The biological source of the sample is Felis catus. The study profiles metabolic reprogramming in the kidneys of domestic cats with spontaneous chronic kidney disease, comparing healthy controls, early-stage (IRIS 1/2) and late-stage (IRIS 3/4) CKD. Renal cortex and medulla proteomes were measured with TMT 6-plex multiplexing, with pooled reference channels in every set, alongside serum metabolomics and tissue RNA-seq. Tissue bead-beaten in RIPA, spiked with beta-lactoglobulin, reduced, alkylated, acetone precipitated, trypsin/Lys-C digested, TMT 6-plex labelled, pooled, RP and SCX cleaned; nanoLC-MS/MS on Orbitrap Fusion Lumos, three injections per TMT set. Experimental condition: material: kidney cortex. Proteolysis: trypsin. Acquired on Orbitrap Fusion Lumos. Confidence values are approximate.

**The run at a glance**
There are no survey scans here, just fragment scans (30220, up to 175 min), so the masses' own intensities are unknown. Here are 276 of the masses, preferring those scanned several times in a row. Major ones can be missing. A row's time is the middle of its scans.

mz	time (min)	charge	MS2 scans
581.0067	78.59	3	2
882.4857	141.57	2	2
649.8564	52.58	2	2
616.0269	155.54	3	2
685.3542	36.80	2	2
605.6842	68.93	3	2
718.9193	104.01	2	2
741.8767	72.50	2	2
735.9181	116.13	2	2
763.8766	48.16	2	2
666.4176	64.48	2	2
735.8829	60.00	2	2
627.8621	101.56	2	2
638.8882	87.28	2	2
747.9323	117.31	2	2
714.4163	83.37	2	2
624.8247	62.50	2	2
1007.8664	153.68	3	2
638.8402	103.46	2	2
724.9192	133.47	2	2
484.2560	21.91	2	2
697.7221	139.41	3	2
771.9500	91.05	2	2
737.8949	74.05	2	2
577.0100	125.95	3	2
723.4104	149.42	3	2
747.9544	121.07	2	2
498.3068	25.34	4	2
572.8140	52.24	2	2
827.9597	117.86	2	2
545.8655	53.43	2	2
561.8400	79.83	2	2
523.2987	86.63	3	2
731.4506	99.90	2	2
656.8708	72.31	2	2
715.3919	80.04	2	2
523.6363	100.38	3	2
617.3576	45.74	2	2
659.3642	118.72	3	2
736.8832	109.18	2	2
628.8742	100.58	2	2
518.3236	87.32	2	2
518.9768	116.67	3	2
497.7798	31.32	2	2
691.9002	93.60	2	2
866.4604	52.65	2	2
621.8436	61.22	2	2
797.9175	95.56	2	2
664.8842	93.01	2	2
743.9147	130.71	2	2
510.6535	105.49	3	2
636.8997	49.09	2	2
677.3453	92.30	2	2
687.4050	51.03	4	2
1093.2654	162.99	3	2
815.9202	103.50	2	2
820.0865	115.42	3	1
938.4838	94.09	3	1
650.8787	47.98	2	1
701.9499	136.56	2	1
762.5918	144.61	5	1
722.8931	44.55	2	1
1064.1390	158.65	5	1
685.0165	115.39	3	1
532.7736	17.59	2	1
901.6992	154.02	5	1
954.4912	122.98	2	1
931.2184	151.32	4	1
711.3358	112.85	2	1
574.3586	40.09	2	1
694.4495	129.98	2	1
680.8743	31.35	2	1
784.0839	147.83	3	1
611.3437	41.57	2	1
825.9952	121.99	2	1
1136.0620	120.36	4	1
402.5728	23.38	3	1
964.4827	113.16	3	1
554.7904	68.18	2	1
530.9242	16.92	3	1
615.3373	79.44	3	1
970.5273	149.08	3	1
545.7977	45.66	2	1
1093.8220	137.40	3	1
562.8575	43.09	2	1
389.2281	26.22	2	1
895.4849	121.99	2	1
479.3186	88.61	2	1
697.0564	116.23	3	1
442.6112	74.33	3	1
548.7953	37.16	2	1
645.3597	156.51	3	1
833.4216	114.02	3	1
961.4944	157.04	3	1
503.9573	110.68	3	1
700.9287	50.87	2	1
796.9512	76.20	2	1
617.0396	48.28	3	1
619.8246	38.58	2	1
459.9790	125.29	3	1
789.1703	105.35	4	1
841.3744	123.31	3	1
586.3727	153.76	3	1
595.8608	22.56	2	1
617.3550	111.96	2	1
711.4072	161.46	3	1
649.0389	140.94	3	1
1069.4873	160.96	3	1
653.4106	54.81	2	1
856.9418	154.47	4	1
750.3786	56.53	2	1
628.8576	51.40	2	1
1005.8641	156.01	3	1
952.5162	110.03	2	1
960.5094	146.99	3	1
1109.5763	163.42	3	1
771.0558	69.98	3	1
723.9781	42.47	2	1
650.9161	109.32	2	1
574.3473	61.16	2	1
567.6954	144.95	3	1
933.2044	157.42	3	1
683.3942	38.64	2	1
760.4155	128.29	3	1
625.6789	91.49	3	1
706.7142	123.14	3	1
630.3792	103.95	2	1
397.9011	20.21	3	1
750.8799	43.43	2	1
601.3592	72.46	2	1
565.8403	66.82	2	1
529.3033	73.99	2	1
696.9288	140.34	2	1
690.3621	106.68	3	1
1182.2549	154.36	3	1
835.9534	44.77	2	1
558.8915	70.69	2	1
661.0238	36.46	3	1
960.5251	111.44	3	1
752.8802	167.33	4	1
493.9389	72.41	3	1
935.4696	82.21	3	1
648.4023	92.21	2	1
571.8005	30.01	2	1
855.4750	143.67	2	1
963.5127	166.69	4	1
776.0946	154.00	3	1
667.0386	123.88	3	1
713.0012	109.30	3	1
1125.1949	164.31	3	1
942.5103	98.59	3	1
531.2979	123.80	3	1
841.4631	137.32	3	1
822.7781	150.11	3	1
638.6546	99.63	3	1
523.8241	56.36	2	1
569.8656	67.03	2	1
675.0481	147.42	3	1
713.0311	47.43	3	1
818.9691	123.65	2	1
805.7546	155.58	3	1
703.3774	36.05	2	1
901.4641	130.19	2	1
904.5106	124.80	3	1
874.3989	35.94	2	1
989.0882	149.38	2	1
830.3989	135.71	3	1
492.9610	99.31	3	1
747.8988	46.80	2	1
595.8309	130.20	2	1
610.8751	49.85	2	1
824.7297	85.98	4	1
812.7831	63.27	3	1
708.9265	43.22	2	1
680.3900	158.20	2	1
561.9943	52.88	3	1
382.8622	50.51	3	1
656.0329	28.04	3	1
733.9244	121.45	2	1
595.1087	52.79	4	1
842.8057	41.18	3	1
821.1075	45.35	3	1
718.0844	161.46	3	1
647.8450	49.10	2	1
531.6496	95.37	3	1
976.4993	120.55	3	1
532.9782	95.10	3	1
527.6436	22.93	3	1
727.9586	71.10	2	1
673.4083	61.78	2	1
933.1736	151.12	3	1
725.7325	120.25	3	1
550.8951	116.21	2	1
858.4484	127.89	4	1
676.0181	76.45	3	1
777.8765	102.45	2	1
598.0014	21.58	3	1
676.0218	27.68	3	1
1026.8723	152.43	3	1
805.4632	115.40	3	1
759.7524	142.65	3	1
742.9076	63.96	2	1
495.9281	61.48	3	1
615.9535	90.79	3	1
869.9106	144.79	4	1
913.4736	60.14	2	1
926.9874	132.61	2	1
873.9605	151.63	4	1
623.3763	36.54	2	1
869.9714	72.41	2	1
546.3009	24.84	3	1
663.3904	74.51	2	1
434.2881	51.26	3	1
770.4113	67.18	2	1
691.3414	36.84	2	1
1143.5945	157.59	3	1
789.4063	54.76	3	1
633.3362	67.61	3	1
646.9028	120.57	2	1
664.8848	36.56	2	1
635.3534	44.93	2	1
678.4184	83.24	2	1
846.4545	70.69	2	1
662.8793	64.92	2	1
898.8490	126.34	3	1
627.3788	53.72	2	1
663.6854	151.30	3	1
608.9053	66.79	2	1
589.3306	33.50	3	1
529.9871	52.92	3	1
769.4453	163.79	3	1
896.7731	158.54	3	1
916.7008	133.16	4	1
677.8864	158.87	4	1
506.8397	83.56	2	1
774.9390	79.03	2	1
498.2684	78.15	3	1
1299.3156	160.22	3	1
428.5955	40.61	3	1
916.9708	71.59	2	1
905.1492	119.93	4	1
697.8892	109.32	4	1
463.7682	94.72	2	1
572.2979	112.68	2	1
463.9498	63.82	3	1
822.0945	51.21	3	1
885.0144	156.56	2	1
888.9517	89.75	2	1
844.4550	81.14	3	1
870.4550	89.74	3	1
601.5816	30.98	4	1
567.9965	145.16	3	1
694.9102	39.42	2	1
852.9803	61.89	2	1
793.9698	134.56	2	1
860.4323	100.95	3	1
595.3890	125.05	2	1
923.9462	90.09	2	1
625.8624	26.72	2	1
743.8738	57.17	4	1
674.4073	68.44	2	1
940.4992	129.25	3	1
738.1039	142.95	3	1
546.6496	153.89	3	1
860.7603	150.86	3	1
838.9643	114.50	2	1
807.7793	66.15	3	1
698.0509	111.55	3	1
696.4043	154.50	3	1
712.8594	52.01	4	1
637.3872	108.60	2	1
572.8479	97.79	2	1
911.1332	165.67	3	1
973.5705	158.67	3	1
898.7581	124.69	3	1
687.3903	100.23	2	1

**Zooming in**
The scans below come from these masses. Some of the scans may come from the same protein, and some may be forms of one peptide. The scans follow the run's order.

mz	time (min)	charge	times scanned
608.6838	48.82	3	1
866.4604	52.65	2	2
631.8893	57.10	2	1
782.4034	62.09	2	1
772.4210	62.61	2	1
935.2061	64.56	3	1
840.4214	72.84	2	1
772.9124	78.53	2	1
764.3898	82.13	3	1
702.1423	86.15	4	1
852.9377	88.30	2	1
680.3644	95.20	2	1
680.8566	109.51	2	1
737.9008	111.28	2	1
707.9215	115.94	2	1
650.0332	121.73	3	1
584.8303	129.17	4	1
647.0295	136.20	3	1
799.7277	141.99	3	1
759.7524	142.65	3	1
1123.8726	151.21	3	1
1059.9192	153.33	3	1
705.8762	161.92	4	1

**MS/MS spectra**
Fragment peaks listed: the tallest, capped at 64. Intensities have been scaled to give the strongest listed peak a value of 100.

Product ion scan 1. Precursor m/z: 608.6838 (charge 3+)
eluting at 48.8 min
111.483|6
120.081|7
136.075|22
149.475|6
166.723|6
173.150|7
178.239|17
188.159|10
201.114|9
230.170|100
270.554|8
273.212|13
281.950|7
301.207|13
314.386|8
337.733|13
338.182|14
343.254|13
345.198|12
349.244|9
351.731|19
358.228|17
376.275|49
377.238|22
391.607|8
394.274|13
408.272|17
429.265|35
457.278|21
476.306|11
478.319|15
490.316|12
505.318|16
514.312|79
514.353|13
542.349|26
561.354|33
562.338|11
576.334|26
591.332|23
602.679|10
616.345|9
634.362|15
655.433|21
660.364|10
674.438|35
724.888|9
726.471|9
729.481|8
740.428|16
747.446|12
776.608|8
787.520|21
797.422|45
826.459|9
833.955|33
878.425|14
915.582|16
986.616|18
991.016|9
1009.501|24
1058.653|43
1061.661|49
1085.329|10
Matched peaks:
| m/z | ion |
|---|---|
| 376.275 | y1 +K[TMT6plex] |
| 505.318 | y2 +E |
| 634.362 | y3 +E |
| 797.422 | y4 +Y |
| 1009.501 | y6 +PD |
| 740.428 | y8++ +K[TMT6plex]L |
| 345.198 | b1 +[TMT6plex]-D |
| 351.731 | b2++ +K[TMT6plex] |
| 408.272 | b3++ +L |
| 514.312 | b5++ +PD |
| 660.364 | b7++ +YE |
| 724.888 | b8++ +E |
| 616.345 | y3-H2O |
| 602.679 | prec-H2O+++ |
| 136.075 | imm(Y) |
| 230.170 | intact tag |
Candidates:
  [TMT6plex]-DK[TMT6plex]LPDYEEK[TMT6plex]: 99%
From: Acireductone dioxygenase (ADI1, A0ABI7VQ95)

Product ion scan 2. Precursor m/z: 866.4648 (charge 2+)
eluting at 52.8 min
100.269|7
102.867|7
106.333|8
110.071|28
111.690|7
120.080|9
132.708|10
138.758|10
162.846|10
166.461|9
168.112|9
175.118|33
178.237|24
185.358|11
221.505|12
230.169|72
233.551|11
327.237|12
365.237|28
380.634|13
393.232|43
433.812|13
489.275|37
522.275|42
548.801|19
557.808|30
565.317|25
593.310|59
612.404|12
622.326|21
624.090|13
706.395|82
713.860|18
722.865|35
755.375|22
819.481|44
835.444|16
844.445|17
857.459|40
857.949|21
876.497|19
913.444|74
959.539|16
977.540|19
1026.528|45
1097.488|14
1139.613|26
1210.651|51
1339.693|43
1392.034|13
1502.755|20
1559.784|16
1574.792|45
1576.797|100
Matched peaks:
| m/z | ion |
|---|---|
| 175.118 | y1 +R |
| 489.275 | y4 +SNI |
| 755.375 | y6 +HE |
| 913.444 | y8 +GT |
| 1026.528 | y9 +I |
| 1139.613 | y10 +L |
| 1210.651 | y11 +A |
| 1339.693 | y12 +E |
| 393.232 | b1 +[TMT6plex]-Y |
| 522.275 | b2 +E |
| 593.310 | b3 +A |
| 706.395 | b4 +L |
| 819.481 | b5 +I |
| 876.497 | b6 +G |
| 977.540 | b7 +T |
| 557.808 | b8++ +H |
| 622.326 | b9++ +E |
| 722.865 | b11++ +SN |
| 959.539 | b7-H2O |
| 548.801 | b8-H2O++ |
| 713.860 | b11-H2O++ |
| 365.237 | a1 |
| 565.317 | a3 |
| 857.459 | prec-H2O++ |
| 857.949 | prec-NH3++ |
| 110.071 | imm(H) |
| 230.169 | intact tag |
Candidates:
  [TMT6plex]-YEALIGTHESNIR: 99%
From: Fibrinogen C-terminal domain-containing protein (FGG, A0ABI7YZQ5)

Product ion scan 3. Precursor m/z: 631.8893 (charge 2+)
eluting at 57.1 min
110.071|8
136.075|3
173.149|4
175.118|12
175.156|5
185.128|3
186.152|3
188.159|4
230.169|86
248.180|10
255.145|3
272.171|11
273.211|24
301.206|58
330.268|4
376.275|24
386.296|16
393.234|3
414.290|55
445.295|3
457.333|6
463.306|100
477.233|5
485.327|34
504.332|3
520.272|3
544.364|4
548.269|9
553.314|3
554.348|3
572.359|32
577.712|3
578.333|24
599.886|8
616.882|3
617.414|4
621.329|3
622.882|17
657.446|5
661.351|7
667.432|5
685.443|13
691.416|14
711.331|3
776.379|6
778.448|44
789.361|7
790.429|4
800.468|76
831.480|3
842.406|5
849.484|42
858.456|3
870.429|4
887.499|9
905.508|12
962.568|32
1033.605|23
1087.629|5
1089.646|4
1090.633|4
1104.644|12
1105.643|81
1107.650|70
Matched peaks: no assignments
Candidates: none found

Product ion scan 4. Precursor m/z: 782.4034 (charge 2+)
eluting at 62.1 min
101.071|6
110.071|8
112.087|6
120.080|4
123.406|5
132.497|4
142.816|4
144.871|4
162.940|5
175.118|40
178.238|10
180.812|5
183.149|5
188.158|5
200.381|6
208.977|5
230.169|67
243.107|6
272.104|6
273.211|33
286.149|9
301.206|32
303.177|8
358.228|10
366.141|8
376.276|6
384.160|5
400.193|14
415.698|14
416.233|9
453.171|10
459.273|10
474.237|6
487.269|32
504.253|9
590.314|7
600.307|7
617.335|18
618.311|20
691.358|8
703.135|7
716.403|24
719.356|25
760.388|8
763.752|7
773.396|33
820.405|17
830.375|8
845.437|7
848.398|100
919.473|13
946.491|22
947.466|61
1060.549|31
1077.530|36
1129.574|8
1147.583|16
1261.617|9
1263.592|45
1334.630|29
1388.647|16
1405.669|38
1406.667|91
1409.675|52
Matched peaks:
| m/z | ion |
|---|---|
| 175.118 | y1 +R |
| 303.177 | y2 +Q |
| 504.253 | y4 +SN |
| 617.335 | y5 +L |
| 716.403 | y6 +V |
| 845.437 | y7 +E |
| 946.491 | y8 +T |
| 1077.530 | y9 +M |
| 1263.592 | y11 +GE |
| 301.206 | b1 +[TMT6plex]-A |
| 358.228 | b2 +G |
| 487.269 | b3 +E |
| 618.311 | b4 +M |
| 719.356 | b5 +T |
| 848.398 | b6 +E |
| 947.466 | b7 +V |
| 1060.549 | b8 +L |
| 1147.583 | b9 +S |
| 1261.617 | b10 +N |
| 286.149 | y2-NH3 |
| 400.193 | y3-NH3 |
| 1129.574 | b9-H2O |
| 273.211 | a1 |
| 459.273 | a3 |
| 590.314 | a4 |
| 691.358 | a5 |
| 820.405 | a6 |
| 919.473 | a7 |
| 773.396 | prec-H2O++ |
| 243.107 | int(NQ) |
| 101.071 | imm(Q) |
| 112.087 | imm(R-NH3) |
| 230.169 | intact tag |
Candidates:
  [TMT6plex]-AGEMTEVLSNQR: 99%
From: SEC14 like lipid binding 2 (SEC14L2, A0ABI7YGJ0)

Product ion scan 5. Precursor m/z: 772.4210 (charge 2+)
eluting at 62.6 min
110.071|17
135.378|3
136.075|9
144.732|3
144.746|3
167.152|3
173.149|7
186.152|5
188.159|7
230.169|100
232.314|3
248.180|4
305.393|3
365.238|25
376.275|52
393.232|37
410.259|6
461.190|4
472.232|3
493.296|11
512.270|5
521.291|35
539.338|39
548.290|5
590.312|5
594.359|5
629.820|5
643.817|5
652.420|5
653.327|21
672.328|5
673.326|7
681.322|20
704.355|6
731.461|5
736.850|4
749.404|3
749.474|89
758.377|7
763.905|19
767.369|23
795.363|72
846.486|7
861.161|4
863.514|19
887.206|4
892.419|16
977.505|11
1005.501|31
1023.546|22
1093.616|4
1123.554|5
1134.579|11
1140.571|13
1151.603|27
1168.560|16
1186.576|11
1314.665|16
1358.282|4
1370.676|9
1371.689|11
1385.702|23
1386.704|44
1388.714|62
Matched peaks:
| m/z | ion |
|---|---|
| 376.275 | y1 +K[TMT6plex] |
| 539.338 | y2 +Y |
| 652.420 | y3 +L |
| 749.474 | y4 +P |
| 863.514 | y5 +N |
| 1023.546 | y6 +C[Carbamidomethyl] |
| 1151.603 | y7 +Q |
| 393.232 | b1 +[TMT6plex]-Y |
| 521.291 | b2 +Q |
| 681.322 | b3 +C[Carbamidomethyl] |
| 795.363 | b4 +N |
| 892.419 | b5 +P |
| 1005.501 | b6 +L |
| 1168.560 | b7 +Y |
| 731.461 | y4-H2O |
| 846.486 | y5-NH3 |
| 1134.579 | y7-NH3 |
| 365.238 | a1 |
| 493.296 | a2 |
| 653.327 | a3 |
| 767.369 | a4 |
| 977.505 | a6 |
| 1140.571 | a7 |
| 763.905 | prec-NH3++ |
| 136.075 | imm(Y) |
| 230.169 | intact tag |
Candidates:
  [TMT6plex]-YQC[Carbamidomethyl]NPLYK[TMT6plex]: 99%
From: Haptoglobin (E3UTY9)

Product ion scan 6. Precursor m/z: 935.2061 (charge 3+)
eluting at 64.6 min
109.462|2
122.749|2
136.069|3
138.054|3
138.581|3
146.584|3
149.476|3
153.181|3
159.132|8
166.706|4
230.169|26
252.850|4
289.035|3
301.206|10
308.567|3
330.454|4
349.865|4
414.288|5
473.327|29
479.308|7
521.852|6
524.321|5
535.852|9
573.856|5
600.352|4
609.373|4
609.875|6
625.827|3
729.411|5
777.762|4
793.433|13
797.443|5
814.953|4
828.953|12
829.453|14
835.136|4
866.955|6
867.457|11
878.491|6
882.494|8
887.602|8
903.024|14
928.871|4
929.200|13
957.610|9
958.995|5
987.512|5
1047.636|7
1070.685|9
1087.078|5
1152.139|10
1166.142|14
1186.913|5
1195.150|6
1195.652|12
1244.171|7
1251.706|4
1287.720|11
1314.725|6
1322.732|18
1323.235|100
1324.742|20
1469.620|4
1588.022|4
Matched peaks:
| m/z | ion |
|---|---|
| 473.327 | y2 +PK[TMT6plex] |
| 887.602 | y4 +GK[TMT6plex] |
| 1047.636 | y5 +C[Carbamidomethyl] |
| 524.321 | y5++ |
| 573.856 | y6++ +V |
| 609.373 | y7++ +A |
| 866.955 | y11++ |
| 1195.150 | y15++ |
| 1251.706 | y16++ +I |
| 301.206 | b1 +[TMT6plex]-A |
| 414.288 | b2 +I |
| 600.352 | b4 +GE |
| 957.610 | b5 +K[TMT6plex] |
| 479.308 | b5++ |
| 1070.685 | b6 +L |
| 535.852 | b6++ |
| 793.433 | b10++ |
| 828.953 | b11++ +A |
| 878.491 | b12++ +V |
| 928.871 | prec-H2O+++ |
| 929.200 | prec-NH3+++ |
| 230.169 | intact tag |
| 609.875 | y7++ M+1 |
| 829.453 | b11++ M+1 |
| 867.457 | y11++ M+1 |
| 1195.652 | y15++ M+1 |
Candidates:
  [TMT6plex]-AIGEK[TMT6plex]LPEC[Carbamidomethyl]EAVC[Carbamidomethyl]GK[TMT6plex]PK[TMT6plex] at M+1: 99%
From: Haptoglobin (E3UTY9)

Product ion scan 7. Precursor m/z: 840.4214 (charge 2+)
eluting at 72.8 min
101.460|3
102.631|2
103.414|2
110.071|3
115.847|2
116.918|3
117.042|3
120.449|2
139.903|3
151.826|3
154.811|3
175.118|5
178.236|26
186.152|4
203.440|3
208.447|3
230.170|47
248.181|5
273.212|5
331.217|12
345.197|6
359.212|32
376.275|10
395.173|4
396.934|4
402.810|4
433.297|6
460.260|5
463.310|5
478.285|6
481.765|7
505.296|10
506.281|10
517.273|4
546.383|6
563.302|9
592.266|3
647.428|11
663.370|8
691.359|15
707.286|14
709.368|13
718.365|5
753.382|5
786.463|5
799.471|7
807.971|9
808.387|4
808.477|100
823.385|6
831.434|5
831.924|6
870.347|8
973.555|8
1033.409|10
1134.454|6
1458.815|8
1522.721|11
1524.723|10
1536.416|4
Matched peaks:
| m/z | ion |
|---|---|
| 376.275 | y1 +K[TMT6plex] |
| 433.297 | y2 +G |
| 546.383 | y3 +I |
| 647.428 | y4 +T |
| 973.555 | y6 +YY |
| 345.197 | b1 +[TMT6plex]-D |
| 707.286 | b4 +C[Carbamidomethyl]SD |
| 870.347 | b5 +Y |
| 1033.409 | b6 +Y |
| 1134.454 | b7 +T |
| 230.170 | intact tag |
Candidates:
  [TMT6plex]-DC[Carbamidomethyl]SDYYTIGK[TMT6plex]: 99%
From: Fibrinogen C-terminal domain-containing protein (FGL2, A0ABI7ZCD3)

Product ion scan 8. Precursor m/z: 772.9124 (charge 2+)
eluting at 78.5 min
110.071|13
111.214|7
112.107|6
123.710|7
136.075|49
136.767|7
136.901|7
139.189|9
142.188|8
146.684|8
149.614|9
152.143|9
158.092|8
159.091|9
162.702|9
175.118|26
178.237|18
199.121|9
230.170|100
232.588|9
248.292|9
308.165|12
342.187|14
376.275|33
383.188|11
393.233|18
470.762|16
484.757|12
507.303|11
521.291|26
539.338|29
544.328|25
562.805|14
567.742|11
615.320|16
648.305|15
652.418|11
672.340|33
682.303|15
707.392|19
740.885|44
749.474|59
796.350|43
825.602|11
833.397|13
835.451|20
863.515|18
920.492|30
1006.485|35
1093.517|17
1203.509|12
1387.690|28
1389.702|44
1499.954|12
Against scan 5, the neutral mass is about 0.98 Da heavier. Shared peaks include scan 5's b1, b2, y1, y2, y3 and y4. Shifted by that mass: that scan's b4 to 796.350, b6 to 1006.485.
Matched peaks:
| m/z | ion |
|---|---|
| 376.275 | y1 +K[TMT6plex] |
| 539.338 | y2 +Y |
| 652.418 | y3 +L |
| 749.474 | y4 +P |
| 393.233 | b1 +[TMT6plex]-Y |
| 521.291 | b2 +Q |
| 796.350 | b4 +C[Carbamidomethyl]N[Deamidated] |
| 1006.485 | b6 +PL |
| 136.075 | imm(Y) |
| 230.170 | intact tag |
Candidates:
  [TMT6plex]-YQC[Carbamidomethyl]N[Deamidated]PLYK[TMT6plex]: 70%
  [TMT6plex]-YQ[Deamidated]C[Carbamidomethyl]NPLYK[TMT6plex]: 30%
Too few site-determining ions to place the modification firmly.
From: Haptoglobin (E3UTY9)

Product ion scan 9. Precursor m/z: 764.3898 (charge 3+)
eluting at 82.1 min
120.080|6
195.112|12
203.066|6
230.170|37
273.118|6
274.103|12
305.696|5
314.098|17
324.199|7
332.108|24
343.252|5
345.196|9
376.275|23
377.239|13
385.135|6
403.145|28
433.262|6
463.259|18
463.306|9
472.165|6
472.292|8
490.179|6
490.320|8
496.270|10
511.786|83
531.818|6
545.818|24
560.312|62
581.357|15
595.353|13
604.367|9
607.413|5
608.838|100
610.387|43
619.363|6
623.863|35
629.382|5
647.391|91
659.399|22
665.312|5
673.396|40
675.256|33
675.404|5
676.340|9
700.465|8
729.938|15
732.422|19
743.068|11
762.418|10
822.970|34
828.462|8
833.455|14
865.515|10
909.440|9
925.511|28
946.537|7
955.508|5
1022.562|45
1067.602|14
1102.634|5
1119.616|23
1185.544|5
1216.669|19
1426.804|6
Matched peaks:
| m/z | ion |
|---|---|
| 376.275 | y1 +K[TMT6plex] |
| 610.387 | y3 +PH |
| 305.696 | y3++ |
| 828.462 | y5 +SM |
| 925.511 | y6 +P |
| 463.259 | y6++ |
| 1022.562 | y7 +P |
| 511.786 | y7++ |
| 1119.616 | y8 +P |
| 560.312 | y8++ |
| 1216.669 | y9 +P |
| 608.838 | y9++ |
| 332.108 | b3 +[Acetyl]-SSD |
| 403.145 | b4 +A |
| 490.179 | b5 +S |
| 675.256 | b7 +QG |
| 314.098 | b3-H2O |
| 385.135 | b4-H2O |
| 472.165 | b5-H2O |
| 195.112 | int(PP) |
| 203.066 | int(SD) |
| 273.118 | int(SQG) |
| 274.103 | int(SDA) |
| 230.170 | intact tag |
Candidates:
  [Acetyl]-SSDASQGVVTTPPPPSMPHK[TMT6plex]: 99%
From: Class II aldolase/adducin N-terminal domain-containing protein (ADD3, A0ABI7W459)
Apparently also in the isolation window: [TMT6plex]-DYK[TMT6plex]PQVGVIADPSSK[TMT6plex] (3+, m/z 764.45): y2 463.306, y4 647.391, y5 762.418, y6 833.455, b3 865.515, y7 946.537, y9 1102.634, y12 1426.804

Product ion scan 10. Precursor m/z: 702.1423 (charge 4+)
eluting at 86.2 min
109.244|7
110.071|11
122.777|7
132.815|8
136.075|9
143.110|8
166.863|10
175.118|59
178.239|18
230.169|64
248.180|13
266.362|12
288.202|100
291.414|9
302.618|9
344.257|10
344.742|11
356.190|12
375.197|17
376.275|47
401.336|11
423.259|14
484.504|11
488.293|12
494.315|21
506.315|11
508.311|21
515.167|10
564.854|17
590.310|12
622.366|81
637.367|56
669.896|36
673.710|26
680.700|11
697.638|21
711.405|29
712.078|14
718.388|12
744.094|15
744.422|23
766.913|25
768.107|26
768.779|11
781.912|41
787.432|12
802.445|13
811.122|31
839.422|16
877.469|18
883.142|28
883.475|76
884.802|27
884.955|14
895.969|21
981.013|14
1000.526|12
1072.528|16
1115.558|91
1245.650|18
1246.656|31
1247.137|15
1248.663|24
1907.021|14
Matched peaks:
| m/z | ion |
|---|---|
| 175.118 | y1 +R |
| 375.197 | y3 +AE |
| 787.432 | y7 |
| 637.367 | y9++ +K[TMT6plex]E |
| 781.912 | y12++ +SSD |
| 839.422 | y13++ +D |
| 895.969 | y14++ +I |
| 981.013 | y16++ +GI |
| 423.259 | b3++ +[TMT6plex]-K[TMT6plex]EE |
| 508.311 | b5++ +GI |
| 564.854 | b6++ +I |
| 622.366 | b7++ +D |
| 766.913 | b10++ +SSD |
| 673.710 | b12+++ +K[TMT6plex]E |
| 711.405 | b13+++ +I |
| 744.422 | b14+++ +V |
| 768.107 | b15+++ +A |
| 811.122 | b16+++ +E |
| 697.638 | prec-H2O++++ |
| 230.169 | intact tag |
Candidates:
  [TMT6plex]-K[TMT6plex]EEGIIDSSDK[TMT6plex]EIVAEAER: 99%
From: Eukaryotic translation initiation factor 5 (EIF5, A0ABI7X9P6)

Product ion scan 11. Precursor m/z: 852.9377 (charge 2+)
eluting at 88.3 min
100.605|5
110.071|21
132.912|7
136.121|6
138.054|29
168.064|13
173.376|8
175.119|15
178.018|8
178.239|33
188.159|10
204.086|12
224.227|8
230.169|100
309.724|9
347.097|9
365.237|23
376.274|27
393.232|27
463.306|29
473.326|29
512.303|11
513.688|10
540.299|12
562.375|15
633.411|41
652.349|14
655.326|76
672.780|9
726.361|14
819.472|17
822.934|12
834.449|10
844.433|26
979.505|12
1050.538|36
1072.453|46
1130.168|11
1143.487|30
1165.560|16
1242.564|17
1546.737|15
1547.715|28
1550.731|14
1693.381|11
Matched peaks:
| m/z | ion |
|---|---|
| 376.274 | y1 +K[TMT6plex] |
| 463.306 | y2 +S |
| 562.375 | y3 +V |
| 633.411 | y4 +A |
| 819.472 | y6 +AD |
| 979.505 | y7 +C[Carbamidomethyl] |
| 1050.538 | y8 +A |
| 1165.560 | y9 +D |
| 393.232 | b1 +[TMT6plex]-Y |
| 540.299 | b2 +F |
| 655.326 | b3 +D |
| 726.361 | b4 +A |
| 1072.453 | b7 +C[Carbamidomethyl]AD |
| 1143.487 | b8 +A |
| 1242.564 | b9 +V |
| 365.237 | a1 |
| 512.303 | a2 |
| 347.097 | int(DAC[Carbamidomethyl]) |
| 230.169 | intact tag |
Candidates:
  [TMT6plex]-YFDAC[Carbamidomethyl]ADAVSK[TMT6plex]: 99%
From: Ceramide transfer protein (CERT1, A0ABI7ZZU9)

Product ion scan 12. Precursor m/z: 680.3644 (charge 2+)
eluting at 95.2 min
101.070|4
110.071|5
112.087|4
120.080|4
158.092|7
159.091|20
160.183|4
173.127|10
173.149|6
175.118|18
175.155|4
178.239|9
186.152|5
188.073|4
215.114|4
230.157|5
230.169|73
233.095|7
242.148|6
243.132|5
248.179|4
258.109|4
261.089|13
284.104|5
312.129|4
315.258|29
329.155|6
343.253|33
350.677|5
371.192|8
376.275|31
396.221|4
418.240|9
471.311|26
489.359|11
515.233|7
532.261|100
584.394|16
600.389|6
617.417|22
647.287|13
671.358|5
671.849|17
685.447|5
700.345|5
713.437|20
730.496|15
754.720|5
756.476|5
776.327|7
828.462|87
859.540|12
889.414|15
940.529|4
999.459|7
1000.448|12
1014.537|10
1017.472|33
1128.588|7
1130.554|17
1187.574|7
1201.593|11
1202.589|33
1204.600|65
Matched peaks:
| m/z | ion |
|---|---|
| 175.118 | y1 +R |
| 532.261 | y4 +WNG |
| 647.287 | y5 +D |
| 776.327 | y6 +E |
| 889.414 | y7 +L |
| 1017.472 | y8 +Q |
| 343.253 | b1 +[TMT6plex]-I |
| 471.311 | b2 +Q |
| 584.394 | b3 +L |
| 713.437 | b4 +E |
| 828.462 | b5 +D |
| 1014.537 | b6 +W |
| 1128.588 | b7 +N |
| 158.092 | y1-NH3 |
| 215.114 | y2-NH3 |
| 329.155 | y3-NH3 |
| 515.233 | y4-NH3 |
| 999.459 | y8-H2O |
| 1000.448 | y8-NH3 |
| 315.258 | a1 |
| 671.358 | prec-H2O++ |
| 671.849 | prec-NH3++ |
| 242.148 | int(QL) |
| 243.132 | int(LE) |
| 371.192 | int(QLE) |
| 101.070 | imm(Q) |
| 112.087 | imm(R-NH3) |
| 159.091 | imm(W) |
| 230.169 | intact tag |
Candidates:
  [TMT6plex]-IQLEDWNGR: 99%
From: Fibrinogen C-terminal domain-containing protein (FGG, A0ABI7YZQ5)

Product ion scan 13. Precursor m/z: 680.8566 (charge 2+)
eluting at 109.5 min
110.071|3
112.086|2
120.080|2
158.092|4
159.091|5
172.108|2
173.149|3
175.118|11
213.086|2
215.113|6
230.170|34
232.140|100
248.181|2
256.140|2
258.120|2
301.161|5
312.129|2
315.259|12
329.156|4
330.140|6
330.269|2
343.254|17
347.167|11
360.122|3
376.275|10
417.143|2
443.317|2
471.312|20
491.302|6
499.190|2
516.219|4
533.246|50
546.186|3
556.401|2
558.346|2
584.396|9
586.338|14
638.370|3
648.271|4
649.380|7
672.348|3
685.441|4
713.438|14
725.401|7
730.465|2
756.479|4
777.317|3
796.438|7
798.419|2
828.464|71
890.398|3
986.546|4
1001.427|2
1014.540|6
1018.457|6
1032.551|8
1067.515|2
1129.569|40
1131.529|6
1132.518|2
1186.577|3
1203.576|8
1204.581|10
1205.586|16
Relative to scan 12, this peptide measures about 0.98 Da heavier. Shared peaks include scan 12's b1, b2, b3, b4, b5, b6 and y1. Moved by the same mass: scan 12's b7 to 1129.569, y4 to 533.246, y5 to 648.271, y6 to 777.317, y7 to 890.398.
Matched peaks:
| m/z | ion |
|---|---|
| 175.118 | y1 +R |
| 232.140 | y2 +G |
| 347.167 | y3 +N[Deamidated] |
| 533.246 | y4 +W |
| 648.271 | y5 +D |
| 777.317 | y6 +E |
| 890.398 | y7 +L |
| 1018.457 | y8 +Q |
| 343.254 | b1 +[TMT6plex]-I |
| 471.312 | b2 +Q |
| 584.396 | b3 +L |
| 713.438 | b4 +E |
| 828.464 | b5 +D |
| 1014.540 | b6 +W |
| 1129.569 | b7 +N[Deamidated] |
| 158.092 | y1-NH3 |
| 215.113 | y2-NH3 |
| 329.156 | y3-H2O |
| 330.140 | y3-NH3 |
| 516.219 | y4-NH3 |
| 1001.427 | y8-NH3 |
| 315.259 | a1 |
| 443.317 | a2 |
| 556.401 | a3 |
| 685.441 | a4 |
| 986.546 | a6 |
| 672.348 | prec-NH3++ |
| 546.186 | int(EDWN[Deamidated]) |
| 112.086 | imm(R-NH3) |
| 159.091 | imm(W) |
| 230.170 | intact tag |
Candidates:
  [TMT6plex]-IQLEDWN[Deamidated]GR: 99%
From: Fibrinogen C-terminal domain-containing protein (FGG, A0ABI7YZQ5)

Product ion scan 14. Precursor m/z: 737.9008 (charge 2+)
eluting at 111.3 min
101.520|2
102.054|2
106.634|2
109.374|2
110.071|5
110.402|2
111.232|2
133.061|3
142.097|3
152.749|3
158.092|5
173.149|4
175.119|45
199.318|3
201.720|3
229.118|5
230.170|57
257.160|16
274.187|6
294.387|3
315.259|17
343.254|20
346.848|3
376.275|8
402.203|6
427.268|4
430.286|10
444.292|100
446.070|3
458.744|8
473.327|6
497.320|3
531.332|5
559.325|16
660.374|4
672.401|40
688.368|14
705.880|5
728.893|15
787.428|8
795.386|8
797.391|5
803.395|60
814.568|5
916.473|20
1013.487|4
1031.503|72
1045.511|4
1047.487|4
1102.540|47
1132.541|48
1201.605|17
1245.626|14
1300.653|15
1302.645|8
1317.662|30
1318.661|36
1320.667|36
Matched peaks:
| m/z | ion |
|---|---|
| 175.119 | y1 +R |
| 274.187 | y2 +V |
| 444.292 | y4 +AV |
| 672.401 | y6 +LD |
| 787.428 | y7 +D |
| 458.744 | y8++ +E |
| 1045.511 | y9 +E |
| 1132.541 | y10 +S |
| 343.254 | b1 +[TMT6plex]-L |
| 430.286 | b2 +S |
| 559.325 | b3 +E |
| 688.368 | b4 +E |
| 803.395 | b5 +D |
| 916.473 | b6 +L |
| 1031.503 | b7 +D |
| 1102.540 | b8 +A |
| 1201.605 | b9 +V |
| 158.092 | y1-NH3 |
| 257.160 | y2-NH3 |
| 427.268 | y4-NH3 |
| 1013.487 | b7-H2O |
| 315.259 | a1 |
| 531.332 | a3 |
| 660.374 | a4 |
| 728.893 | prec-H2O++ |
| 229.118 | int(DL) |
| 102.054 | imm(E) |
| 230.170 | intact tag |
Candidates:
  [TMT6plex]-LSEEDLDAVVR: 99%
From: Sulfotransferase (LOC101091113, A0ABI7XJ22)

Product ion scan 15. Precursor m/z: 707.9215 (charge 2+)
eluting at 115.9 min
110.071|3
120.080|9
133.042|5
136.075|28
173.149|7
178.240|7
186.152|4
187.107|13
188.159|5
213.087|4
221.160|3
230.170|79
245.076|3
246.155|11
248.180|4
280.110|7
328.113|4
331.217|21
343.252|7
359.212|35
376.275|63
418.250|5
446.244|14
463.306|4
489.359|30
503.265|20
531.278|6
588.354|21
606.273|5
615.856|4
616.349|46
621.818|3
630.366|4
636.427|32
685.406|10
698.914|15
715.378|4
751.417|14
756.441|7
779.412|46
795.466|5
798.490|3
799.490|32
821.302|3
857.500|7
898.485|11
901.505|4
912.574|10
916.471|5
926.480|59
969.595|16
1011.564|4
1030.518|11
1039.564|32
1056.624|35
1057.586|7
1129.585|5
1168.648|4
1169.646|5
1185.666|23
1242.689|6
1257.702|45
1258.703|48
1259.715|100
Matched peaks:
| m/z | ion |
|---|---|
| 376.275 | y1 +K[TMT6plex] |
| 489.359 | y2 +I |
| 636.427 | y3 +F |
| 799.490 | y4 +Y |
| 912.574 | y5 +L |
| 969.595 | y6 +G |
| 1056.624 | y7 +S |
| 359.212 | b1 +[TMT6plex]-E |
| 446.244 | b2 +S |
| 503.265 | b3 +G |
| 616.349 | b4 +L |
| 779.412 | b5 +Y |
| 926.480 | b6 +F |
| 1039.564 | b7 +I |
| 331.217 | a1 |
| 418.250 | a2 |
| 588.354 | a4 |
| 751.417 | a5 |
| 898.485 | a6 |
| 1011.564 | a7 |
| 698.914 | prec-H2O++ |
| 120.080 | imm(F) |
| 136.075 | imm(Y) |
| 230.170 | intact tag |
Candidates:
  [TMT6plex]-ESGLYFIK[TMT6plex]: 99%
From: Fibrinogen C-terminal domain-containing protein (FGG, A0ABI7YZQ5)

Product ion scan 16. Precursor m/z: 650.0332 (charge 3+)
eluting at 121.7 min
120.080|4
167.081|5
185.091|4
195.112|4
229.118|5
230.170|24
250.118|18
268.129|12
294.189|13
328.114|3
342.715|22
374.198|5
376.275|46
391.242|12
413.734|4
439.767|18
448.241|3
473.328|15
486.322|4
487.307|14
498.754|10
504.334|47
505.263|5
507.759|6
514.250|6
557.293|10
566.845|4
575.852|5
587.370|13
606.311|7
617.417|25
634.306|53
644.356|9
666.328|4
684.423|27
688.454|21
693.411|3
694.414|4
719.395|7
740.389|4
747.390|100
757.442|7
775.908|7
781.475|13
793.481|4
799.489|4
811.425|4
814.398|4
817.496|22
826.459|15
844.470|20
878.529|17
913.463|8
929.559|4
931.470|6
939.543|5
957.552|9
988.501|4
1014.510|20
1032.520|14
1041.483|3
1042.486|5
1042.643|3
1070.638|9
Matched peaks:
| m/z | ion |
|---|---|
| 376.275 | y1 +K[TMT6plex] |
| 504.334 | y2 +Q |
| 617.417 | y3 +L |
| 688.454 | y4 +A |
| 817.496 | y5 +E |
| 448.241 | b2 +[TMT6plex]-SM |
| 505.263 | b3 +G |
| 634.306 | b4 +E |
| 747.390 | b5 +L |
| 931.470 | b7 +PS |
| 1032.520 | b8 +T |
| 486.322 | y2-H2O |
| 487.307 | y2-NH3 |
| 799.489 | y5-H2O |
| 913.463 | b7-H2O |
| 1014.510 | b8-H2O |
| 606.311 | a4 |
| 719.395 | a5 |
| 644.356 | prec-NH3+++ |
| 167.081 | int(PS-H2O) |
| 185.091 | int(PS) |
| 229.118 | int(VE) |
| 514.250 | int(PSTVE) |
| 230.170 | intact tag |
Candidates:
  [TMT6plex]-SMGELPSTVEALQK[TMT6plex]: 99%
From: Cytoskeleton associated protein 4 (CKAP4, A0ABI7ZVG0)
Apparently also in the isolation window: [TMT6plex]-AAGTGGLSLLPPPPGGK[TMT6plex] (3+, m/z 650.06): y4 587.370, y5 684.423, b7 757.442, y6 781.475, b8 844.470, y7 878.529, b9 957.552, b10 1070.638

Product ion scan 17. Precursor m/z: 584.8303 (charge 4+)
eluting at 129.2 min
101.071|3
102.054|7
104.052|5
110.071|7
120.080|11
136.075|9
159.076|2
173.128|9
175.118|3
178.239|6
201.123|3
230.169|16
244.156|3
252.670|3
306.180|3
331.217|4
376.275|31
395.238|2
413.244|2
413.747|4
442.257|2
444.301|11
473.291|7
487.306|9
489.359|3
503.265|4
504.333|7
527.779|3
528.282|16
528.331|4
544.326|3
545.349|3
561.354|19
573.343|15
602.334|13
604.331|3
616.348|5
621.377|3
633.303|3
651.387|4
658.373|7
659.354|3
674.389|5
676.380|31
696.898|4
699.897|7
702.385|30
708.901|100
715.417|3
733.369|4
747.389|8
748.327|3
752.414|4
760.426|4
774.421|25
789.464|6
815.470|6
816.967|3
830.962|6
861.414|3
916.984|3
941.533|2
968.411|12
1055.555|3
Matched peaks:
| m/z | ion |
|---|---|
| 376.275 | y1 +K[TMT6plex] |
| 504.333 | y2 +Q |
| 252.670 | y2++ |
| 561.354 | y3 +G |
| 676.380 | y4 +N[Deamidated] |
| 789.464 | y5 +L |
| 395.238 | y5++ |
| 696.898 | y8++ +K[TMT6plex]DM |
| 331.217 | b1 +[TMT6plex]-T |
| 444.301 | b2 +I |
| 573.343 | b3 +E |
| 702.385 | b4 +E |
| 815.470 | b5 +L |
| 651.387 | b7++ +EK[TMT6plex] |
| 708.901 | b8++ +D |
| 774.421 | b9++ +M |
| 830.962 | b10++ +L |
| 916.984 | b12++ +N[Deamidated]G |
| 487.306 | y2-NH3 |
| 244.156 | y2-NH3++ |
| 544.326 | y3-NH3 |
| 658.373 | y4-H2O |
| 659.354 | y4-NH3 |
| 752.414 | y9-H2O++ |
| 699.897 | b8-H2O++ |
| 545.349 | a3 |
| 674.389 | a4 |
| 473.291 | int(K[TMT6plex]D) |
| 602.334 | int(EK[TMT6plex]D) |
| 604.331 | int(K[TMT6plex]DM) |
| 715.417 | int(LEK[TMT6plex]D) |
| 733.369 | int(EK[TMT6plex]DM) |
| 101.071 | imm(Q) |
| 102.054 | imm(E) |
| 104.052 | imm(M) |
| 230.169 | intact tag |
Candidates:
  [TMT6plex]-TIEELEK[TMT6plex]DMLN[Deamidated]GQK[TMT6plex]: 99%
From: Glycerol-3-phosphate dehydrogenase [NAD(+)] (GPD1L, A0ABI7WYZ4)

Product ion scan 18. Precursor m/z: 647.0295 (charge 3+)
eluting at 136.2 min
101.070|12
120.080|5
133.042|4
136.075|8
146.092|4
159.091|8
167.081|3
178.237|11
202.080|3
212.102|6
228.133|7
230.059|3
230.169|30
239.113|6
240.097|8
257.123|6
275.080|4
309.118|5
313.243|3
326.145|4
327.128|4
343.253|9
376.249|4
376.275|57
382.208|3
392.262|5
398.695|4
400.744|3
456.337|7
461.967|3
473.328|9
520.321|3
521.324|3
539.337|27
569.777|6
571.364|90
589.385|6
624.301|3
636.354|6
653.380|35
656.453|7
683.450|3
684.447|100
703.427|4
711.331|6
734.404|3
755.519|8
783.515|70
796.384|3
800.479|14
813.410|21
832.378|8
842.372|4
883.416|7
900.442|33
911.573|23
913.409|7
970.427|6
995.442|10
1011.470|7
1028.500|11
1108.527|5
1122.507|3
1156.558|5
Matched peaks:
| m/z | ion |
|---|---|
| 376.275 | y1 +K[TMT6plex] |
| 539.337 | y2 +Y |
| 653.380 | y3 +N |
| 813.410 | y4 +C[Carbamidomethyl] |
| 900.442 | y5 +S |
| 1028.500 | y6 +Q |
| 1156.558 | y7 +Q |
| 343.253 | b1 +[TMT6plex]-L |
| 456.337 | b2 +L |
| 571.364 | b3 +D |
| 684.447 | b4 +L |
| 783.515 | b5 +V |
| 911.573 | b6 +Q |
| 521.324 | y2-H2O |
| 636.354 | y3-NH3 |
| 796.384 | y4-NH3 |
| 398.695 | y4-NH3++ |
| 883.416 | y5-NH3 |
| 1011.470 | y6-NH3 |
| 569.777 | y7-H2O++ |
| 656.453 | a4 |
| 755.519 | a5 |
| 228.133 | int(VQ) |
| 257.123 | int(QQ) |
| 275.080 | int(C[Carbamidomethyl]N) |
| 101.070 | imm(Q) |
| 133.042 | imm(C(cam)) |
| 136.075 | imm(Y) |
| 230.169 | intact tag |
Candidates:
  [TMT6plex]-LLDLVQQSC[Carbamidomethyl]NYK[TMT6plex]: 99%
From: NHP2-like protein 1 (SNU13, A0ABI7ZC32)

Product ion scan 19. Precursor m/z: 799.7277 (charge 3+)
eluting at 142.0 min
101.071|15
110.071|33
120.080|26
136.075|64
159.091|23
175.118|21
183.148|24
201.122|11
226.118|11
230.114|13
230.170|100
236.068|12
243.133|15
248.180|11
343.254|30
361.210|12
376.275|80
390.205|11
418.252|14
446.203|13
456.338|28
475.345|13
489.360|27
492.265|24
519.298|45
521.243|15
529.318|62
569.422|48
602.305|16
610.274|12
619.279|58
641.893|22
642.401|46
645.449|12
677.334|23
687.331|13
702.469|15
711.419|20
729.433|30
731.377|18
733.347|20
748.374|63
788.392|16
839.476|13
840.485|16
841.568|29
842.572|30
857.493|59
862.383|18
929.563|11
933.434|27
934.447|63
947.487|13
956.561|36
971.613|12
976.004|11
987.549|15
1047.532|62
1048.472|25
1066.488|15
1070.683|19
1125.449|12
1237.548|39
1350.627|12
Matched peaks:
| m/z | ion |
|---|---|
| 175.118 | y1 +R |
| 390.205 | y3 +QS |
| 677.334 | y5 +TW |
| 748.374 | y6 +A |
| 934.447 | y7 +W |
| 1047.532 | y8 +I |
| 418.252 | b2 +[TMT6plex]-TS |
| 519.298 | b3 +T |
| 731.377 | b5 +PN[Deamidated] |
| 788.392 | b6 +G |
| 1066.488 | b8 +YD |
| 1237.548 | b10 +NG |
| 1350.627 | b11 +I |
| 933.434 | b7-H2O |
| 1048.472 | b8-H2O |
| 101.071 | imm(Q) |
| 136.075 | imm(Y) |
| 159.091 | imm(W) |
| 230.170 | intact tag |
Candidates:
  [TMT6plex]-TSTPN[Deamidated]GYDNGIIWATWQSR: 98%
From: Fibrinogen C-terminal domain-containing protein (FGG, A0ABI7YZQ5)

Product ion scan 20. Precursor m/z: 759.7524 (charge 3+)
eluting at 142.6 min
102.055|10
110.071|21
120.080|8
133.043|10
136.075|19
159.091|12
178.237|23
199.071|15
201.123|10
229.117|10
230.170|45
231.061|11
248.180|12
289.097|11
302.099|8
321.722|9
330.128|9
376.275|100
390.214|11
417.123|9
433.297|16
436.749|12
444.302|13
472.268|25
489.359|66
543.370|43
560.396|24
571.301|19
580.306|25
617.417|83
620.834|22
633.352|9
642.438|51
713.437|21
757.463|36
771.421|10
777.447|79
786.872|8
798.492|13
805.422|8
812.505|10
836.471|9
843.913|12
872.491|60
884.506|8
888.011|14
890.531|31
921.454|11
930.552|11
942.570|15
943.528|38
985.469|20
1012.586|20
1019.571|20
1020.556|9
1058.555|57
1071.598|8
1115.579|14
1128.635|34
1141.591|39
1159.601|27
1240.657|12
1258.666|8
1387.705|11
Matched peaks:
| m/z | ion |
|---|---|
| 376.275 | y1 +K[TMT6plex] |
| 489.359 | y2 +L |
| 560.396 | y3 +A |
| 617.417 | y4 +G |
| 777.447 | y5 +C[Carbamidomethyl] |
| 890.531 | y6 +L |
| 1019.571 | y7 +E |
| 444.302 | b2 +[TMT6plex]-IT |
| 543.370 | b3 +V |
| 642.438 | b4 +V |
| 757.463 | b5 +D |
| 872.491 | b6 +D |
| 943.528 | b7 +A |
| 1058.555 | b8 +D |
| 1159.601 | b9 +T |
| 1258.666 | b10 +V |
| 1387.705 | b11 +E |
| 1141.591 | b9-H2O |
| 1240.657 | b10-H2O |
| 201.123 | int(TV) |
| 229.117 | int(VE) |
| 231.061 | int(DD) |
| 289.097 | int(C[Carbamidomethyl]GA) |
| 302.099 | int(DDA) |
| 330.128 | int(VDD) |
| 417.123 | int(DDAD) |
| 102.055 | imm(E) |
| 133.043 | imm(C(cam)) |
| 230.170 | intact tag |
Candidates:
  [TMT6plex]-ITVVDDADTVELC[Carbamidomethyl]GALK[TMT6plex]: 99%
From: Glycerol-3-phosphate dehydrogenase [NAD(+)] (GPD1L, A0ABI7WYZ4)
Apparently also in the isolation window: [TMT6plex]-ALLADVAEHGEGLGVLSAAVR (3+, m/z 759.76): b5 713.437, b6 812.505, y10 942.570, b8 1012.586, y12 1128.635

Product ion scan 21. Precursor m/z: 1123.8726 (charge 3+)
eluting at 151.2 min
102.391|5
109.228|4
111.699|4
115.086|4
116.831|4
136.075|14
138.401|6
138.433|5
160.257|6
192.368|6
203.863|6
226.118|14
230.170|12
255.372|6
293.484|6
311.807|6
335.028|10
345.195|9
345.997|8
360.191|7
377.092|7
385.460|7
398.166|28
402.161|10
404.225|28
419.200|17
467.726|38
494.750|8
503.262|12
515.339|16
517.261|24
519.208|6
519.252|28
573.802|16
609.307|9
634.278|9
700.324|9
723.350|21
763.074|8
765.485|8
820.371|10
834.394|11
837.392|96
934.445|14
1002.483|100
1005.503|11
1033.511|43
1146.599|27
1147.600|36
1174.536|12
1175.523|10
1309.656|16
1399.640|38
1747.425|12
Matched peaks:
| m/z | ion |
|---|---|
| 404.225 | y3 +TQR |
| 519.252 | y4 +D |
| 634.278 | y5 +D |
| 834.394 | y7 +SL |
| 1002.483 | y9 +PA |
| 1174.536 | y11 +GD |
| 1399.640 | y13 +PQ |
| 700.324 | y13++ |
| 345.195 | b1 +[TMT6plex]-D |
| 609.307 | b3 +TY |
| 723.350 | b4 +N |
| 837.392 | b5 +N |
| 934.445 | b6 +P |
| 1033.511 | b7 +V |
| 1146.599 | b8 +I |
| 1309.656 | b9 +Y |
| 820.371 | b5-NH3 |
| 226.118 | int(PQ) |
| 398.166 | int(PQGD) |
| 402.161 | int(TENG) |
| 136.075 | imm(Y) |
| 230.170 | intact tag |
| 1147.600 | b8 M+1 |
Candidates:
  [TMT6plex]-DTYNNPVIYITENGFPQGDPASLDDTQR: 99%
From: Glucosylceramidase beta 3 (gene/pseudogene) (GBA3, A0ABI7ZGT9)

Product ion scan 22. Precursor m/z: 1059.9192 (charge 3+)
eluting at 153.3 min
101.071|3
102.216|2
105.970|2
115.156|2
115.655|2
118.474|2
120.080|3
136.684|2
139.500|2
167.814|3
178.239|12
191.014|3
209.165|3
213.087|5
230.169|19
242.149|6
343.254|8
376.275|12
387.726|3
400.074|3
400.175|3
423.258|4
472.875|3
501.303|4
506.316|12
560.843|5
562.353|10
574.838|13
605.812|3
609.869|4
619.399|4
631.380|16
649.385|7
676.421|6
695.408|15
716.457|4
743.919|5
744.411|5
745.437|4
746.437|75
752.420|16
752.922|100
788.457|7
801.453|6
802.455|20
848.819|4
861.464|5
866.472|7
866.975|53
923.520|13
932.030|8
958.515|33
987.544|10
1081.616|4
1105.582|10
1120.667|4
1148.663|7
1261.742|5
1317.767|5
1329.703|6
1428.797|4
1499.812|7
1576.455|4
Matched peaks:
| m/z | ion |
|---|---|
| 376.275 | y1 +K[TMT6plex] |
| 562.353 | y2 +W |
| 649.385 | y3 +S |
| 746.437 | y4 +P |
| 861.464 | y5 +D |
| 958.515 | y6 +P |
| 1105.582 | y7 +F |
| 423.258 | b3++ +[TMT6plex]-K[TMT6plex]EE |
| 501.303 | b5++ +VG |
| 1148.663 | b6 +F |
| 574.838 | b6++ |
| 1261.742 | b7 +L |
| 631.380 | b7++ |
| 695.408 | b8++ +Q |
| 752.922 | b9++ +D |
| 802.455 | b10++ +V |
| 866.975 | b11++ +E |
| 923.520 | b12++ +L |
| 987.544 | b13++ +Q |
| 743.919 | b9-H2O++ |
| 744.411 | b9-NH3++ |
| 1120.667 | a6 |
| 213.087 | int(PD) |
| 242.149 | int(LQ) |
| 101.071 | imm(Q) |
| 120.080 | imm(F) |
| 230.169 | intact tag |
Candidates:
  [TMT6plex]-K[TMT6plex]EEVGFLQDVELQVFPDPSWK[TMT6plex]: 99%
From: Glucosylceramidase beta 3 (gene/pseudogene) (GBA3, A0ABI7ZGT9)

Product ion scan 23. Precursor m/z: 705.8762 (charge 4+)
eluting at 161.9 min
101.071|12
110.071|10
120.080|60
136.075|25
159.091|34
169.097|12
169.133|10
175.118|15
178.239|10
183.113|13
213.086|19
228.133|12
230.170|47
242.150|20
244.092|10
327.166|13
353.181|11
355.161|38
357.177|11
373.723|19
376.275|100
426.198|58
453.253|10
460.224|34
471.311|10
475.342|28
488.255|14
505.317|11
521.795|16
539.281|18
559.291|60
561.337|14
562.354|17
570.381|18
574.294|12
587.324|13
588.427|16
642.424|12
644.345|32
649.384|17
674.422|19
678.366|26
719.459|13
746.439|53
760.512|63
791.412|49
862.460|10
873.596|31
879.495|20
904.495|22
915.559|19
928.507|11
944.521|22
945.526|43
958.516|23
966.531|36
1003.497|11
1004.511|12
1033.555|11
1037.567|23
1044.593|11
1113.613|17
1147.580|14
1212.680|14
Compared with scan 22, the neutral mass is about 357.26 Da lighter. Shared peaks include scan 22's y1, y2, y3, y4 and y6. Shifted by that mass: scan 22's b6 to 791.412 (b5 here), b7 to 904.495 (b6 here).
Matched peaks:
| m/z | ion |
|---|---|
| 376.275 | y1 +K[TMT6plex] |
| 562.354 | y2 +W |
| 649.384 | y3 +S |
| 746.439 | y4 +P |
| 373.723 | y4++ |
| 958.516 | y6 +PD |
| 488.255 | b2 +[TMT6plex]-EE |
| 587.324 | b3 +V |
| 644.345 | b4 +G |
| 791.412 | b5 +F |
| 904.495 | b6 +L |
| 1147.580 | b8 +QD |
| 357.177 | int(LQD) |
| 101.071 | imm(Q) |
| 120.080 | imm(F) |
| 159.091 | imm(W) |
| 230.170 | intact tag |
Candidates:
  [TMT6plex]-EEVGFLQDVELQVFPDPSWK[TMT6plex]: 99%
From: Glucosylceramidase beta 3 (gene/pseudogene) (GBA3, A0ABI7ZGT9)

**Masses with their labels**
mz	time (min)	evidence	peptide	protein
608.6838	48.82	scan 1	[TMT6plex]-DK[TMT6plex]LPDYEEK[TMT6plex]	ADI1
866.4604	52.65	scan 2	[TMT6plex]-YEALIGTHESNIR	FGG
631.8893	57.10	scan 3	no label	-
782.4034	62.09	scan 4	[TMT6plex]-AGEMTEVLSNQR	SEC14L2
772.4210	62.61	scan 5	[TMT6plex]-YQC[Carbamidomethyl]NPLYK[TMT6plex]	Haptoglobin (E3UTY9)
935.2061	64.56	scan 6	[TMT6plex]-AIGEK[TMT6plex]LPEC[Carbamidomethyl]EAVC[Carbamidomethyl]GK[TMT6plex]PK[TMT6plex] at M+1	Haptoglobin (E3UTY9)
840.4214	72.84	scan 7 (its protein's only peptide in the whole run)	[TMT6plex]-DC[Carbamidomethyl]SDYYTIGK[TMT6plex]	FGL2 (rests on one peptide)
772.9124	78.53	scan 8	[TMT6plex]-YQC[Carbamidomethyl]N[Deamidated]PLYK[TMT6plex] (site uncertain)	Haptoglobin (E3UTY9)
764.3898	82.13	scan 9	[Acetyl]-SSDASQGVVTTPPPPSMPHK[TMT6plex]	ADD3
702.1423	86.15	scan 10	[TMT6plex]-K[TMT6plex]EEGIIDSSDK[TMT6plex]EIVAEAER	EIF5
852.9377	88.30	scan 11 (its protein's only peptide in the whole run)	[TMT6plex]-YFDAC[Carbamidomethyl]ADAVSK[TMT6plex]	CERT1 (rests on one peptide)
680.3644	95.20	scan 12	[TMT6plex]-IQLEDWNGR	FGG
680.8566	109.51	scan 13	[TMT6plex]-IQLEDWN[Deamidated]GR	FGG
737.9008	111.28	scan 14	[TMT6plex]-LSEEDLDAVVR	Sulfotransferase (A0ABI7XJ22)
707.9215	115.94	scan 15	[TMT6plex]-ESGLYFIK[TMT6plex]	FGG
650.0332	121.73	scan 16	[TMT6plex]-SMGELPSTVEALQK[TMT6plex]	CKAP4
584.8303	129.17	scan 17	[TMT6plex]-TIEELEK[TMT6plex]DMLN[Deamidated]GQK[TMT6plex]	GPD1L
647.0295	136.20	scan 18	[TMT6plex]-LLDLVQQSC[Carbamidomethyl]NYK[TMT6plex]	SNU13
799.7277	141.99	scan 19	[TMT6plex]-TSTPN[Deamidated]GYDNGIIWATWQSR	FGG
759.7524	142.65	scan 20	[TMT6plex]-ITVVDDADTVELC[Carbamidomethyl]GALK[TMT6plex]	GPD1L
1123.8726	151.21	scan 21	[TMT6plex]-DTYNNPVIYITENGFPQGDPASLDDTQR	GBA3
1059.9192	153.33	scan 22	[TMT6plex]-K[TMT6plex]EEVGFLQDVELQVFPDPSWK[TMT6plex]	GBA3
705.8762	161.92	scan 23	[TMT6plex]-EEVGFLQDVELQVFPDPSWK[TMT6plex]	GBA3

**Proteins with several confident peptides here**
- Scans 2, 12, 13, 15 and 19: 4 peptides of Fibrinogen C-terminal domain-containing protein (FGG, A0ABI7YZQ5). These scans cover residues 122-134, 200-207, 285-293 and 394-412 of its 448 residues.
- Scans 5, 6 and 8: 2 peptides of Haptoglobin (E3UTY9). These scans cover residues 50-57 and 78-94 of its 347 residues.
- Scans 17 and 20: 2 peptides of Glycerol-3-phosphate dehydrogenase [NAD(+)] (GPD1L, A0ABI7WYZ4). These scans cover residues 190-206 and 285-298 of its 351 residues.
- Scans 21, 22 and 23: 3 peptides of Glucosylceramidase beta 3 (gene/pseudogene) (GBA3, A0ABI7ZGT9). These scans cover residues 321-341 and 362-389 of its 469 residues.